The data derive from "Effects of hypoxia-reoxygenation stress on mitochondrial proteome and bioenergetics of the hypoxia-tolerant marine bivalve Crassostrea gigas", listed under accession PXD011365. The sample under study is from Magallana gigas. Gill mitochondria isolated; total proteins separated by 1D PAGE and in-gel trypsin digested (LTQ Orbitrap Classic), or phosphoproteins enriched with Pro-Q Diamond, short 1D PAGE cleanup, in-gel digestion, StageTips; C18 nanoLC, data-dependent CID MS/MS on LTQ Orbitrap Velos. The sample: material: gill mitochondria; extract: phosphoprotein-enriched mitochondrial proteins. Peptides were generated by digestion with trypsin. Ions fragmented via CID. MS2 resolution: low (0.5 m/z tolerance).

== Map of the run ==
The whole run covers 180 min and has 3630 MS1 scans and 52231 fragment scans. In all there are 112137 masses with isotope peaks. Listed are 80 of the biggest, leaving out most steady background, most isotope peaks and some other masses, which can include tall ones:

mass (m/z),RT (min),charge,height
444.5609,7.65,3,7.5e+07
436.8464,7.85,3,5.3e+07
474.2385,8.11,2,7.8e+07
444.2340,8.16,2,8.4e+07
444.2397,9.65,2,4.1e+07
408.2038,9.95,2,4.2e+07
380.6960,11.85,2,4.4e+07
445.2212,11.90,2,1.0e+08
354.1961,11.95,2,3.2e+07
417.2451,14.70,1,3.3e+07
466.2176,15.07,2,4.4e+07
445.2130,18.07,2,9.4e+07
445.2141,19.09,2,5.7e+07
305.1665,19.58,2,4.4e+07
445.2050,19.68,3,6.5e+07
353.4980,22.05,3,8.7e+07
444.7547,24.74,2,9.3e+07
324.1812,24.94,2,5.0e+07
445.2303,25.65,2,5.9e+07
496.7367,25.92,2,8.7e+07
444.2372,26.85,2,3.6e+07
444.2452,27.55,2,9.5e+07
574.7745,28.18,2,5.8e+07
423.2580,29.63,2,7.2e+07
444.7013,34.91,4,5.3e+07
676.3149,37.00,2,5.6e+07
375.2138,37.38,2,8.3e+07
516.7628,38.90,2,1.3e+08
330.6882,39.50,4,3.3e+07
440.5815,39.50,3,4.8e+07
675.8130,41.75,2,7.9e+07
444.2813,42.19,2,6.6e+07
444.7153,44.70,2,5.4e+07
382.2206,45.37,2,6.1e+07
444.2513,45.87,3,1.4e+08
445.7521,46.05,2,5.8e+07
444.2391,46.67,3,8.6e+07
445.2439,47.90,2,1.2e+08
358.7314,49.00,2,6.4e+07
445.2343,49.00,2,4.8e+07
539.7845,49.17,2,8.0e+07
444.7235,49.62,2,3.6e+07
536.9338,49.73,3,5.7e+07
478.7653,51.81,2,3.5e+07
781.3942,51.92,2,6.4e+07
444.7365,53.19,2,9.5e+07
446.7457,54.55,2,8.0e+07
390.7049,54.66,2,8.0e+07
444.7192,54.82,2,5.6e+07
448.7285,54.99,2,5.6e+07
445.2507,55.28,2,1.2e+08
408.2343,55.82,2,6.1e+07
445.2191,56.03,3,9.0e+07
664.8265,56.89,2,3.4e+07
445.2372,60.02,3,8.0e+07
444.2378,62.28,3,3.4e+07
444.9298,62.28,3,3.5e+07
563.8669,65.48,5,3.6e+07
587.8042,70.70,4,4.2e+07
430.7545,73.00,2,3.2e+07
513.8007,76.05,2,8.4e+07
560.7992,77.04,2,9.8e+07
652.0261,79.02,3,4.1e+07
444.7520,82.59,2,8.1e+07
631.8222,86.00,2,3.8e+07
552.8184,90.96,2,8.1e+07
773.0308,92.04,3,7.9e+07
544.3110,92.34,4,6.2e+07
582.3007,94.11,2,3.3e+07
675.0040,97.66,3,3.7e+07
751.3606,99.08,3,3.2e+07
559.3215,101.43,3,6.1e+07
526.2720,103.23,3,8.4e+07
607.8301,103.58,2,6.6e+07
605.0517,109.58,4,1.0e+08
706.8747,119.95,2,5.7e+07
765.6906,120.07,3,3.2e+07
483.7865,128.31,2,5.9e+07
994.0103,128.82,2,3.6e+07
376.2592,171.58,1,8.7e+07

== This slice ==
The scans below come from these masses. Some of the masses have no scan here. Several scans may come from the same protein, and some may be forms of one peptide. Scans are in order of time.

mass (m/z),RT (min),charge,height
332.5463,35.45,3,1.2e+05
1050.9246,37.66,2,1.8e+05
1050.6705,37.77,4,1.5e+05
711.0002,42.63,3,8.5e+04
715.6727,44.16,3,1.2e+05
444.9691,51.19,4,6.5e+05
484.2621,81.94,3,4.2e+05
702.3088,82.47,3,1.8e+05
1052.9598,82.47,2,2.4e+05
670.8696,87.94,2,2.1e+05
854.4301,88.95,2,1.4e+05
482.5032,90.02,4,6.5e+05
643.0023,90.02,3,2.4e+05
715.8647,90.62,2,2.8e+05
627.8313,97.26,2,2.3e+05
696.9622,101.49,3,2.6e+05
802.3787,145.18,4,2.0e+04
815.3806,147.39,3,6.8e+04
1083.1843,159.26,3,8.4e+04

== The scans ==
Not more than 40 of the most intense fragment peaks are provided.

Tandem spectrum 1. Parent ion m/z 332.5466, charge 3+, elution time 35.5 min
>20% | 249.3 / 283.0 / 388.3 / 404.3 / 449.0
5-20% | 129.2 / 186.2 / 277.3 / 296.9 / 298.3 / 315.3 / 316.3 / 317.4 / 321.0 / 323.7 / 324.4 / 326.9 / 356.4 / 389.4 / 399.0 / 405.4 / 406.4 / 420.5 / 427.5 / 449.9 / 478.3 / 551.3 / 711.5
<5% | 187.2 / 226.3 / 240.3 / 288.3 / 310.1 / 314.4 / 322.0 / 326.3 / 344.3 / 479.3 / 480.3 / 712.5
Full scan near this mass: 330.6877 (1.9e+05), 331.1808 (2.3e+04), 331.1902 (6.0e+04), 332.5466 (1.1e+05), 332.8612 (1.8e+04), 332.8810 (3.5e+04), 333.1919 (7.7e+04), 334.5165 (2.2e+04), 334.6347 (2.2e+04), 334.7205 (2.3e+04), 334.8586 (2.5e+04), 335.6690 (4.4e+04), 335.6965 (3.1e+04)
Leading candidate: VGKPPISLGK
Confidence: 99%
Lower-ranked matches: n/a
Labelled peaks: 404.3 -> y4, 711.5 -> y7, 356.4 -> y7++, 420.5 -> y8++, 449.0 -> y9++, 240.3 -> b5++, 296.9 -> b6++, 186.2 -> y2-H2O, 326.9 -> prec-H2O+++, 405.4 -> y4 isotope, 712.5 -> y7 isotope

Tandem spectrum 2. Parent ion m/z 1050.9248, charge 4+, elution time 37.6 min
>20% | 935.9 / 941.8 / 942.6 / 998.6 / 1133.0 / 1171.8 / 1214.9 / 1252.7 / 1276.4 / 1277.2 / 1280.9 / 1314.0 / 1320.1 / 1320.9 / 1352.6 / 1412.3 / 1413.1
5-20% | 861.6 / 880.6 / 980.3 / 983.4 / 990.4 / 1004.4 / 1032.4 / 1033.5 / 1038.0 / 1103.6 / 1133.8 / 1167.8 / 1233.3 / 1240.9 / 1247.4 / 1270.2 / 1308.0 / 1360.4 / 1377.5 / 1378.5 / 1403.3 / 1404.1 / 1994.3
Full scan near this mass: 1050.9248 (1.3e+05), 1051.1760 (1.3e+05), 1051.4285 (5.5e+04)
Leading candidate: NQMADEDSKENDPSSSNQQEEDHGSTEHAEGNPEDVDK at M+1
Confidence: 80%
Lower-ranked matches: n/a
Labelled peaks: 861.6 -> y16++, 983.4 -> y18++, 1233.3 -> y22++, 880.6 -> y24+++, 1412.3 -> y26++, 941.8 -> y26+++, 1133.0 -> y31+++, 1252.7 -> y34+++, 1377.5 -> b12, 1280.9 -> b35+++, 1403.3 -> y26-H2O++, 1360.4 -> b12-NH3, 1276.4 -> y23++ or y35+++, 1320.1 -> y24++ or y36+++

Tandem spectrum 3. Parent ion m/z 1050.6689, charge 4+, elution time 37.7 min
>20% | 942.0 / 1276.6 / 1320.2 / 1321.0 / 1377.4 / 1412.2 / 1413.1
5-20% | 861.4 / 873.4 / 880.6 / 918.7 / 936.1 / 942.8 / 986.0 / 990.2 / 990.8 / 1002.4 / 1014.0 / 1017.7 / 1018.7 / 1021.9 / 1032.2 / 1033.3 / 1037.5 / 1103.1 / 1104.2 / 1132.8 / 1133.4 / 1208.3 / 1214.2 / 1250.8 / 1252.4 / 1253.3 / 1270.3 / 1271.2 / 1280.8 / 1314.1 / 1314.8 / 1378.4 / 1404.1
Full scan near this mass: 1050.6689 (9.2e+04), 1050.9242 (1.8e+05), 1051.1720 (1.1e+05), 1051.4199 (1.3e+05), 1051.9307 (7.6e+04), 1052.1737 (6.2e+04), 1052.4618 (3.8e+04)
Leading candidate: NQMADEDSKENDPSSSNQQEEDHGSTEHAEGNPEDVDK
Confidence: 90%
Lower-ranked matches: n/a
Labelled peaks: 873.4 -> y8, 1002.4 -> y9, 1276.6 -> y23++, 880.6 -> y24+++, 1412.2 -> y26++, 942.0 -> y26+++, 1377.4 -> b12, 1320.2 -> y24++ or y36+++, 1378.4 -> b12 isotope

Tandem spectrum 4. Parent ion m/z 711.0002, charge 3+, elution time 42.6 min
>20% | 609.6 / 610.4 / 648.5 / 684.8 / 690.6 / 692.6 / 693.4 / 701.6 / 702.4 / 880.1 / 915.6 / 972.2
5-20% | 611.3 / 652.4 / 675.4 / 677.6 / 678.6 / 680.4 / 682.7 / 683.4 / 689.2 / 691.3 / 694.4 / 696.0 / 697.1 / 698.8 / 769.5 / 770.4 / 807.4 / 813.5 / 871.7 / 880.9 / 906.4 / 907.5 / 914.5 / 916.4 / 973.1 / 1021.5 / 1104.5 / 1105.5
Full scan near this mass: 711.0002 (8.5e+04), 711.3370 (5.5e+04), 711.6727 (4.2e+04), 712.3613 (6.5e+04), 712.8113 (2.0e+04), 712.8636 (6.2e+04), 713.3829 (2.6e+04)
Leading candidate: TSLAC[Carbamidomethyl]RPQPVDC[Carbamidomethyl]QVQDEK
Confidence: 90%
Lower-ranked matches: n/a
Labelled peaks: 906.4 -> y7, 1021.5 -> y8, 609.6 -> y10++, 880.1 -> y14++, 915.6 -> y15++, 972.2 -> y16++, 648.5 -> y16+++, 677.6 -> y17+++, 689.2 -> b6, 914.5 -> b8, 693.4 -> b12++

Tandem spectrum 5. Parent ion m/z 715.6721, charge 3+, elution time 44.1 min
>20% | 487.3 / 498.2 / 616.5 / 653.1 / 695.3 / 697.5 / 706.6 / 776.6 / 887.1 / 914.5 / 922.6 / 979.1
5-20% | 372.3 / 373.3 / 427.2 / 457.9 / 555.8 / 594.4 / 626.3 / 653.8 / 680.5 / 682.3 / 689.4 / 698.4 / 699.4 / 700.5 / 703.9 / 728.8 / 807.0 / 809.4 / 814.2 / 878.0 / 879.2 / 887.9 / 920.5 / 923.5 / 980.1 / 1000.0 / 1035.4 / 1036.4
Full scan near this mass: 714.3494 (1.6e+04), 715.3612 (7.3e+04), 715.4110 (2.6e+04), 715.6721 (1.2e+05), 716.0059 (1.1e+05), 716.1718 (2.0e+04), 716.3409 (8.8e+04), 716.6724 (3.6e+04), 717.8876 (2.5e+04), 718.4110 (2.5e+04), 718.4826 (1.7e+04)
Against scan 4, this peptide measures about 14.02 Da heavier. Recurring here: that scan's b6 and b8. Moved by the same mass, divided by the ion's charge: that scan's b12++ to 700.5, y7 to 920.5, y8 to 1035.4, y10++ to 616.5, y14++ to 887.1.
Leading candidate: TSLAC[Carbamidomethyl]RPQPVDC[Propionamide]QVQDEK
Confidence: 85%
Lower-ranked matches: n/a
Labelled peaks: 920.5 -> y7, 1035.4 -> y8, 616.5 -> y10++, 680.5 -> y11++, 728.8 -> y12++, 807.0 -> y13++, 887.1 -> y14++, 922.6 -> y15++, 979.1 -> y16++, 653.1 -> y16+++, 682.3 -> y17+++, 689.4 -> b6, 914.5 -> b8, 457.9 -> b8++, 555.8 -> b10++, 700.5 -> b12++, 814.2 -> b14++, 1000.0 -> b17++, 878.0 -> b15++ or y14-H2O++, 1036.4 -> y8 isotope

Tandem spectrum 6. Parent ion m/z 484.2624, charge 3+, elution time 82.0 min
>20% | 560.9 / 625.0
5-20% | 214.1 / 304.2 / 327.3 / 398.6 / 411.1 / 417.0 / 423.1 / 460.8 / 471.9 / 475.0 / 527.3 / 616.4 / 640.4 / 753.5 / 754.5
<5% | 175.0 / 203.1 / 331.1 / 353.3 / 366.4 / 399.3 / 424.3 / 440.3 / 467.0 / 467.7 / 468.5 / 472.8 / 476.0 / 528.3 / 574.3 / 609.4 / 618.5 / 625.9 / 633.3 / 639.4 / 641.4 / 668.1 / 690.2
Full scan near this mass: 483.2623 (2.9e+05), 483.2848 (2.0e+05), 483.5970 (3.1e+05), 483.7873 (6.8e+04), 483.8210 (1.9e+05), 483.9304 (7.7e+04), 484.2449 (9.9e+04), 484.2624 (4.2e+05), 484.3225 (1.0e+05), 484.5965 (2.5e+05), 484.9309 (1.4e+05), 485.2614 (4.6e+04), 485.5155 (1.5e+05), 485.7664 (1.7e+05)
Leading candidate: AMQYLIALKDER
Confidence: 99%
Lower-ranked matches: n/a
Labelled peaks: 304.2 -> y2, 366.4 -> y6++, 560.9 -> y9++, 625.0 -> y10++, 417.0 -> y10+++, 203.1 -> b2, 331.1 -> b3, 574.3 -> b10++

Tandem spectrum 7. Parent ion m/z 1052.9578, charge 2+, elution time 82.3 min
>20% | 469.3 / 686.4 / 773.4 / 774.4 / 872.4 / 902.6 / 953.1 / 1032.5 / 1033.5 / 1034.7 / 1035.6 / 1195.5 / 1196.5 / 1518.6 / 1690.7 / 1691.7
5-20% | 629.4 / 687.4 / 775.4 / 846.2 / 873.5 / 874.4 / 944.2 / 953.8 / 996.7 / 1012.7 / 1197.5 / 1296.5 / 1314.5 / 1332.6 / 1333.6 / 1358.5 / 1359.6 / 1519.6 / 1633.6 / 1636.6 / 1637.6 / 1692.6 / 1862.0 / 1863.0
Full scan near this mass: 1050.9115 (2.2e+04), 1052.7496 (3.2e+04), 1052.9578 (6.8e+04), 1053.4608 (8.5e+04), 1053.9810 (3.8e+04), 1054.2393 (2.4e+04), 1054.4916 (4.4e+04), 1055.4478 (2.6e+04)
Leading candidate: ISTLGDC[Carbamidomethyl]YYC[Carbamidomethyl]VSGC[Carbamidomethyl]PQPK
Confidence: 99%
Lower-ranked matches: n/a
Labelled peaks: 469.3 -> y4, 629.4 -> y5, 686.4 -> y6, 773.4 -> y7, 872.4 -> y8, 1032.5 -> y9, 1195.5 -> y10, 1358.5 -> y11, 1518.6 -> y12, 1633.6 -> y13, 1690.7 -> y14, 846.2 -> y14++, 902.6 -> y15++, 953.1 -> y16++, 996.7 -> y17++, 1332.6 -> b11, 1636.6 -> b14, 1314.5 -> b11-H2O, 687.4 -> y6 isotope, 774.4 -> y7 isotope, 873.5 -> y8 isotope, 1033.5 -> y9 isotope, 1196.5 -> y10 isotope, 1333.6 -> b11 isotope, 1359.6 -> y11 isotope, 1519.6 -> y12 isotope, 1637.6 -> b14 isotope, 1691.7 -> y14 isotope

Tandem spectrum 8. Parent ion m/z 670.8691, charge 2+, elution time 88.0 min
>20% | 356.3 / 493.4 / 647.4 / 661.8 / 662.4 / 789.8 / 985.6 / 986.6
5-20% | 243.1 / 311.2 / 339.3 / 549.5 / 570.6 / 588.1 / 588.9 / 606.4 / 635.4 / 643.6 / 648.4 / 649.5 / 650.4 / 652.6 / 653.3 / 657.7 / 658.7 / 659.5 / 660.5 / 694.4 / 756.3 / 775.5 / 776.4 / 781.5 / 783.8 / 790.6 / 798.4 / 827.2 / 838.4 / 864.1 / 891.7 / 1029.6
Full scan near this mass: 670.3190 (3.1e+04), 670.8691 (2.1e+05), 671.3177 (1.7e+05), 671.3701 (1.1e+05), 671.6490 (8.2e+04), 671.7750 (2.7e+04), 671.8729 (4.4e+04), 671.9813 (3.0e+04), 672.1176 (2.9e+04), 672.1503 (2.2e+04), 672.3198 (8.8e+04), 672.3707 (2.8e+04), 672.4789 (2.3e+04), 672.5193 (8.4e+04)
Leading candidate: QNIPLGAPEFVR
Confidence: 90%
Lower-ranked matches: n/a
Labelled peaks: 647.4 -> y5, 775.5 -> y7, 985.6 -> y9, 493.4 -> y9++, 243.1 -> b2, 356.3 -> b3, 694.4 -> b7, 339.3 -> b3-NH3, 606.4 -> b6-NH3, 661.8 -> prec-H2O++, 648.4 -> y5 isotope, 776.4 -> y7 isotope, 986.6 -> y9 isotope

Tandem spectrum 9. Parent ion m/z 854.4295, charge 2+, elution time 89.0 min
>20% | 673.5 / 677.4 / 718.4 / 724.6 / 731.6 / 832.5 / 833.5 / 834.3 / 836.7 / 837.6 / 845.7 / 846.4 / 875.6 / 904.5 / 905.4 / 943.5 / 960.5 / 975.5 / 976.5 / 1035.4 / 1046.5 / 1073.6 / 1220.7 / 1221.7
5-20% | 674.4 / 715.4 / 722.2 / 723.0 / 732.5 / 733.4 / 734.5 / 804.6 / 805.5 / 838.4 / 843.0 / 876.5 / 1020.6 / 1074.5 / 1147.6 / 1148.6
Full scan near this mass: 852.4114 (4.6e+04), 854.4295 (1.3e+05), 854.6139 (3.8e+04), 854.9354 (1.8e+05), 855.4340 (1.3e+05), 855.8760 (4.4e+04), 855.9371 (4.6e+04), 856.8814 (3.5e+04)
Leading candidate: FVWQTAAAC[Carbamidomethyl]PIQTSK
Confidence: 99%
Lower-ranked matches: n/a
Labelled peaks: 673.5 -> y6, 833.5 -> y7, 904.5 -> y8, 975.5 -> y9, 1046.5 -> y10, 1147.6 -> y11, 731.6 -> y13++, 733.4 -> b6, 804.6 -> b7, 875.6 -> b8, 1035.4 -> b9, 715.4 -> b6-H2O, 845.7 -> prec-H2O++, 674.4 -> y6 isotope, 805.5 -> b7 isotope, 834.3 -> y7 isotope, 876.5 -> b8 isotope, 905.4 -> y8 isotope, 976.5 -> y9 isotope, 1148.6 -> y11 isotope

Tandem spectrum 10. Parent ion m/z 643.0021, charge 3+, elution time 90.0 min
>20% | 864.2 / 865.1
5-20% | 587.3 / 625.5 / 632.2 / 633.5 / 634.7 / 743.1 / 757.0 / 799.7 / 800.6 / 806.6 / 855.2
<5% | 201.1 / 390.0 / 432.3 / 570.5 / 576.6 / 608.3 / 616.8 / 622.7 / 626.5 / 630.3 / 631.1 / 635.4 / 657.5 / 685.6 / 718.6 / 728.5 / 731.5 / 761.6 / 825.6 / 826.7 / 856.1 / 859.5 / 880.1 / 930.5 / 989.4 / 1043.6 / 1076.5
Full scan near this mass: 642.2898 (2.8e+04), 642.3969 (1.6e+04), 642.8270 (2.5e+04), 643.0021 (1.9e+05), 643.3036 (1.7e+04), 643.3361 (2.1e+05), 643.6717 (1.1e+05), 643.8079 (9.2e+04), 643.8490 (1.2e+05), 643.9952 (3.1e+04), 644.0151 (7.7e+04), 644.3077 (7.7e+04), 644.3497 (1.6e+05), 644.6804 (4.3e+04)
Leading candidate: TVELDTFLDDKPIQHR
Confidence: 90%
Lower-ranked matches: n/a
Labelled peaks: 685.6 -> y11++, 743.1 -> y12++, 864.2 -> y14++, 201.1 -> b2, 806.6 -> b7, 855.2 -> y14-H2O++, 799.7 -> y13++ or b14-H2O++

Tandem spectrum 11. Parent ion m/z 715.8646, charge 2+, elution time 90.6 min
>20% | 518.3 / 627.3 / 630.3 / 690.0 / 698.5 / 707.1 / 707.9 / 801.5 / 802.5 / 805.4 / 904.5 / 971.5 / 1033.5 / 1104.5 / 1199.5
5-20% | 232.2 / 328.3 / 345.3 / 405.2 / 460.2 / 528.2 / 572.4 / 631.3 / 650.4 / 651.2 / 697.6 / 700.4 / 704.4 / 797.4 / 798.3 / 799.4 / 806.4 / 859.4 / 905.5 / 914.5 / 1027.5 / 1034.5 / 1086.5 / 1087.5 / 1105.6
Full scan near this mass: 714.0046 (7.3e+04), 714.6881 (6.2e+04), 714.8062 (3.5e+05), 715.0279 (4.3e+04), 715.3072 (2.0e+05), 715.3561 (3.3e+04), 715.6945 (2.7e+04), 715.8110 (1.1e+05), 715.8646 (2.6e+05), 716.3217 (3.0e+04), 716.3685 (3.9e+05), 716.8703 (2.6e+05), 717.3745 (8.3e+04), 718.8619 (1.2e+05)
Leading candidate: ASDAN[Deamidated]GITQNLLGR
Confidence: 95%
Lower-ranked matches: n/a
Labelled peaks: 232.2 -> y2, 572.4 -> y5, 700.4 -> y6, 801.5 -> y7, 914.5 -> y8, 971.5 -> y9, 1086.5 -> y10, 460.2 -> b5, 630.3 -> b7, 859.4 -> b9, 1199.5 -> b12, 328.3 -> y3-NH3, 345.3 -> y3 or b4, 707.1 -> prec-H2O++, 631.3 -> b7 isotope, 802.5 -> y7 isotope, 1087.5 -> y10 isotope

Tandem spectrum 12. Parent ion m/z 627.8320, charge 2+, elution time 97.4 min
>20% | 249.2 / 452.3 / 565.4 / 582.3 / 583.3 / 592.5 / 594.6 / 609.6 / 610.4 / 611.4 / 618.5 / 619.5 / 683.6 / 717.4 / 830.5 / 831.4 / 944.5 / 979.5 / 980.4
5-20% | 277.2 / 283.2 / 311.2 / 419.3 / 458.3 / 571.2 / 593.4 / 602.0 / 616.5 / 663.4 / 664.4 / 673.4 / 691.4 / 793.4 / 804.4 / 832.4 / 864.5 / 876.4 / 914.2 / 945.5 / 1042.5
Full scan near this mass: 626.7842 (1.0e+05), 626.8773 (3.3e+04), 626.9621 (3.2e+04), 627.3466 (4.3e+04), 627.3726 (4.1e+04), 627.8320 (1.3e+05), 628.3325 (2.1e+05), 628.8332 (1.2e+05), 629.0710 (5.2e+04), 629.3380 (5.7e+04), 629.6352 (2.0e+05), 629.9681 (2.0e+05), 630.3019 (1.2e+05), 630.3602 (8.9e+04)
Leading candidate: FYLNVC[Carbamidomethyl]TPLK
Confidence: 99%
Lower-ranked matches: n/a
Labelled peaks: 458.3 -> y4, 717.4 -> y6, 831.4 -> y7, 944.5 -> y8, 311.2 -> b2, 283.2 -> a2, 832.4 -> y7 isotope, 945.5 -> y8 isotope

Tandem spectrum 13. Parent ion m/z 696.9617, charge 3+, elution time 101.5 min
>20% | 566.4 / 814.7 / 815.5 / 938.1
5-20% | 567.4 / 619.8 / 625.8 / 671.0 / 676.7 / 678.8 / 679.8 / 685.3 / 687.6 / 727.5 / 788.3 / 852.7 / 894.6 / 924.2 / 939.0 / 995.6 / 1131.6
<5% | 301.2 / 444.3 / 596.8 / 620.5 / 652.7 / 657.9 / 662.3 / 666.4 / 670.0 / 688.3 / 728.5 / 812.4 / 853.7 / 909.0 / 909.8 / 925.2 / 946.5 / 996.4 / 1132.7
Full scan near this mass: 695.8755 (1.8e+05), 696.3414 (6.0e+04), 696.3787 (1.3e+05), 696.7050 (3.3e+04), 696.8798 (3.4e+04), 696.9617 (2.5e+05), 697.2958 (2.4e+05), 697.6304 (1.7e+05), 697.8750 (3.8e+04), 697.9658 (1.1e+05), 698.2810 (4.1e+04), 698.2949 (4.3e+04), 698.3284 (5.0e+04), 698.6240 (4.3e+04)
Leading candidate: VDSC[Carbamidomethyl]PSC[Carbamidomethyl]SHLMSGWYFR
Confidence: 99%
Lower-ranked matches: n/a
Labelled peaks: 946.5 -> y7, 814.7 -> y13++, 894.6 -> y14++, 596.8 -> y14+++, 938.1 -> y15++, 625.8 -> y15+++, 995.6 -> y16++, 619.8 -> y15-H2O+++, 444.3 -> b4-H2O, 788.3 -> b7-H2O

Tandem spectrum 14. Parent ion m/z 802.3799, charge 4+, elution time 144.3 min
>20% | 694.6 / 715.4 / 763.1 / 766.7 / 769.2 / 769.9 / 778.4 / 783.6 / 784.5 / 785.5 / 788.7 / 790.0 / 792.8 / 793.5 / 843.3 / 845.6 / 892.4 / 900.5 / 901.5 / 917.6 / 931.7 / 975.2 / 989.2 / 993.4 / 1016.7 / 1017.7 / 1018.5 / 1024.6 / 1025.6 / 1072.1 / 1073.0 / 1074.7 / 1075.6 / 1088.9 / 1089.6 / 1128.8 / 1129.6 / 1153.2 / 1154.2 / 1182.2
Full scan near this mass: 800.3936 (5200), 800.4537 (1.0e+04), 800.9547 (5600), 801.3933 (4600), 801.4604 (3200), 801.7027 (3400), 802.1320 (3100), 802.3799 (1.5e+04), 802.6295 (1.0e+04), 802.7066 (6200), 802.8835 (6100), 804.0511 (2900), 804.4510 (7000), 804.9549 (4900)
Leading candidate: VHISEASLSFLNKEDYDVEEGPDVQDNR at M+1
Confidence: 90%
Lower-ranked matches: n/a
Labelled peaks: 843.3 -> y7, 900.5 -> y8, 778.4 -> b14++, 917.6 -> b16++, 975.2 -> b17++, 1024.6 -> b18++, 1182.2 -> b21++, 901.5 -> y8 isotope

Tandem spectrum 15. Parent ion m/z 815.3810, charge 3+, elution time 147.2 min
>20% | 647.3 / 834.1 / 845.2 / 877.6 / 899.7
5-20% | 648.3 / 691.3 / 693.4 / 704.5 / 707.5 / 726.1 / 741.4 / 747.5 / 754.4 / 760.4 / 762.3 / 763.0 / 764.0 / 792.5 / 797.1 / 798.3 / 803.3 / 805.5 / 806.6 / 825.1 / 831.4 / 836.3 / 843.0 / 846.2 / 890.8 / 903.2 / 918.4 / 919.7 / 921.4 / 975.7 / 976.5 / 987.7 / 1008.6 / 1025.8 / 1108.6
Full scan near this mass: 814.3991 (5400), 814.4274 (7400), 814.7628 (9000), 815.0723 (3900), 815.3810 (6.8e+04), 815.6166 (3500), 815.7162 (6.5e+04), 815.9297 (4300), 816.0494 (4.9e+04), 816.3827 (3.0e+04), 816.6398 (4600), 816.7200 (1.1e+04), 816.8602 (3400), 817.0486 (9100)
Leading candidate: DIAEYVTESQNYLSALPENC[Carbamidomethyl]K
Confidence: 90%
Lower-ranked matches: n/a
Labelled peaks: 647.3 -> y5, 760.4 -> y6, 831.4 -> y7, 918.4 -> y8, 762.3 -> y13++, 877.6 -> y15++, 1008.6 -> y17++, 1108.6 -> y19++, 691.3 -> b6, 792.5 -> b7, 921.4 -> b8, 707.5 -> b12++, 764.0 -> b13++, 843.0 -> b15++, 899.7 -> b16++, 834.1 -> b15-H2O++, 648.3 -> y5 isotope

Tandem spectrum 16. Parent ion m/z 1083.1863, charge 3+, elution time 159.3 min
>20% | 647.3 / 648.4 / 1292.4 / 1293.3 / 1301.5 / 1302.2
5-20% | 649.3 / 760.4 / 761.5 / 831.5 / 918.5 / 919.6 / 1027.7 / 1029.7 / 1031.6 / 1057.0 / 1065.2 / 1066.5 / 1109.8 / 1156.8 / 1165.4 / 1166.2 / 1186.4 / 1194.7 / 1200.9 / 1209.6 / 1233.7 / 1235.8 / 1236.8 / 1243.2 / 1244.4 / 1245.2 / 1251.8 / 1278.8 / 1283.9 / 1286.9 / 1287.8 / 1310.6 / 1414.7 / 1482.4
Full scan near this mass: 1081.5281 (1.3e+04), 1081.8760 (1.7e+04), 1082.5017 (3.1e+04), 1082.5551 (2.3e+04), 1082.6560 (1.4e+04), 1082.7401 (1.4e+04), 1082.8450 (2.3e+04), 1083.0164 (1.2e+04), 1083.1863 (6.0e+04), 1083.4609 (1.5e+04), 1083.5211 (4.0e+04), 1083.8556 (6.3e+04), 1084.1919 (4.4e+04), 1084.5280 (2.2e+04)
Compared with scan 15, this peptide measures about 803.42 Da heavier. Recurring here: that scan's y5, y6, y7 and y8. Shifted by that mass, divided by the ion's charge: that scan's b15++ to 1244.4 (b22++ here), b16++ to 1301.5 (b23++ here).
Leading candidate: SINDVFKDIAEYVTESQNYLSALPENC[Carbamidomethyl]K
Confidence: 90%
Lower-ranked matches: n/a
Labelled peaks: 647.3 -> y5, 760.4 -> y6, 831.5 -> y7, 918.5 -> y8, 1031.6 -> y9, 1194.7 -> y10, 1286.9 -> y22++, 1027.7 -> b18++, 1244.4 -> b22++, 1301.5 -> b23++, 1235.8 -> b22-H2O++, 1292.4 -> b23-H2O++, 648.4 -> y5 isotope

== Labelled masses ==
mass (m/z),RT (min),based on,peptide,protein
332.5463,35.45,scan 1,VGKPPISLGK,Cation-independent mannose-6-phosphate receptor (K1R1I2)
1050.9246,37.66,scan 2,NQMADEDSKENDPSSSNQQEEDHGSTEHAEGNPEDVDK at M+1 (uncertain),"Adenylate cyclase type 9 (A0A8W8LAS6), if the peptide is right"
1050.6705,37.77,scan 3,NQMADEDSKENDPSSSNQQEEDHGSTEHAEGNPEDVDK,Adenylate cyclase type 9 (A0A8W8LAS6)
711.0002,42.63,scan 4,TSLAC[Carbamidomethyl]RPQPVDC[Carbamidomethyl]QVQDEK,Cation-independent mannose-6-phosphate receptor (K1R1I2)
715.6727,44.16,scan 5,TSLAC[Carbamidomethyl]RPQPVDC[Propionamide]QVQDEK,Cation-independent mannose-6-phosphate receptor (K1R1I2)
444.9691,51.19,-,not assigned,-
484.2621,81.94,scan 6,AMQYLIALKDER,Actin-modulator (A0A8W8M5G4)
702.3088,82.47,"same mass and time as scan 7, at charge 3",ISTLGDC[Carbamidomethyl]YYC[Carbamidomethyl]VSGC[Carbamidomethyl]PQPK,Adenylate cyclase type 9 (A0A8W8LAS6)
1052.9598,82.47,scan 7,ISTLGDC[Carbamidomethyl]YYC[Carbamidomethyl]VSGC[Carbamidomethyl]PQPK,Adenylate cyclase type 9 (A0A8W8LAS6)
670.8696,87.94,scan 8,QNIPLGAPEFVR,Cation-independent mannose-6-phosphate receptor (K1R1I2)
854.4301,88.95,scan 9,FVWQTAAAC[Carbamidomethyl]PIQTSK,Cation-independent mannose-6-phosphate receptor (K1R1I2)
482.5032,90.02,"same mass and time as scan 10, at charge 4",TVELDTFLDDKPIQHR,Actin-modulator (A0A8W8M5G4)
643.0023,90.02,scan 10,TVELDTFLDDKPIQHR,Actin-modulator (A0A8W8M5G4)
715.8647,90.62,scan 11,ASDAN[Deamidated]GITQNLLGR,Adenylate cyclase type 9 (A0A8W8LAS6)
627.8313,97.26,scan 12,FYLNVC[Carbamidomethyl]TPLK,Cation-independent mannose-6-phosphate receptor (K1R1I2)
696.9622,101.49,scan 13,VDSC[Carbamidomethyl]PSC[Carbamidomethyl]SHLMSGWYFR,Adenylate cyclase type 9 (A0A8W8LAS6)
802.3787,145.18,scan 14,VHISEASLSFLNKEDYDVEEGPDVQDNR at M+1,Adenylate cyclase type 9 (A0A8W8LAS6)
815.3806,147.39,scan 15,DIAEYVTESQNYLSALPENC[Carbamidomethyl]K,Dynamin-type G domain-containing protein (A0A8W8K731)
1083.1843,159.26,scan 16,SINDVFKDIAEYVTESQNYLSALPENC[Carbamidomethyl]K,Dynamin-type G domain-containing protein (A0A8W8K731)

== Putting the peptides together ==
- Scans 1, 4, 5, 8, 9 and 12: 5 peptides of Cation-independent mannose-6-phosphate receptor (CGI_10023625, K1R1I2, Magallana gigas). These scans cover residues 790-799, 1021-1032, 1044-1061, 1485-1499 and 1709-1718 of its 2378 residues.
- Scans 3, 7, 11, 13 and 14: 5 peptides of Adenylate cyclase type 9 (A0A8W8LAS6, Magallana gigas). These scans cover residues 350-367, 441-468, 505-542, 557-570 and 714-730 of its 1130 residues. Scan 2 may belong here too.
- Scans 6 and 10: 2 peptides of Actin-modulator (A0A8W8M5G4, Magallana gigas). These scans cover residues 113-128 and 220-231 of its 367 residues.
- Scans 15 and 16: 2 peptides of Dynamin-type G domain-containing protein (A0A8W8K731, Magallana gigas). These scans cover residues 38-65 of its 768 residues.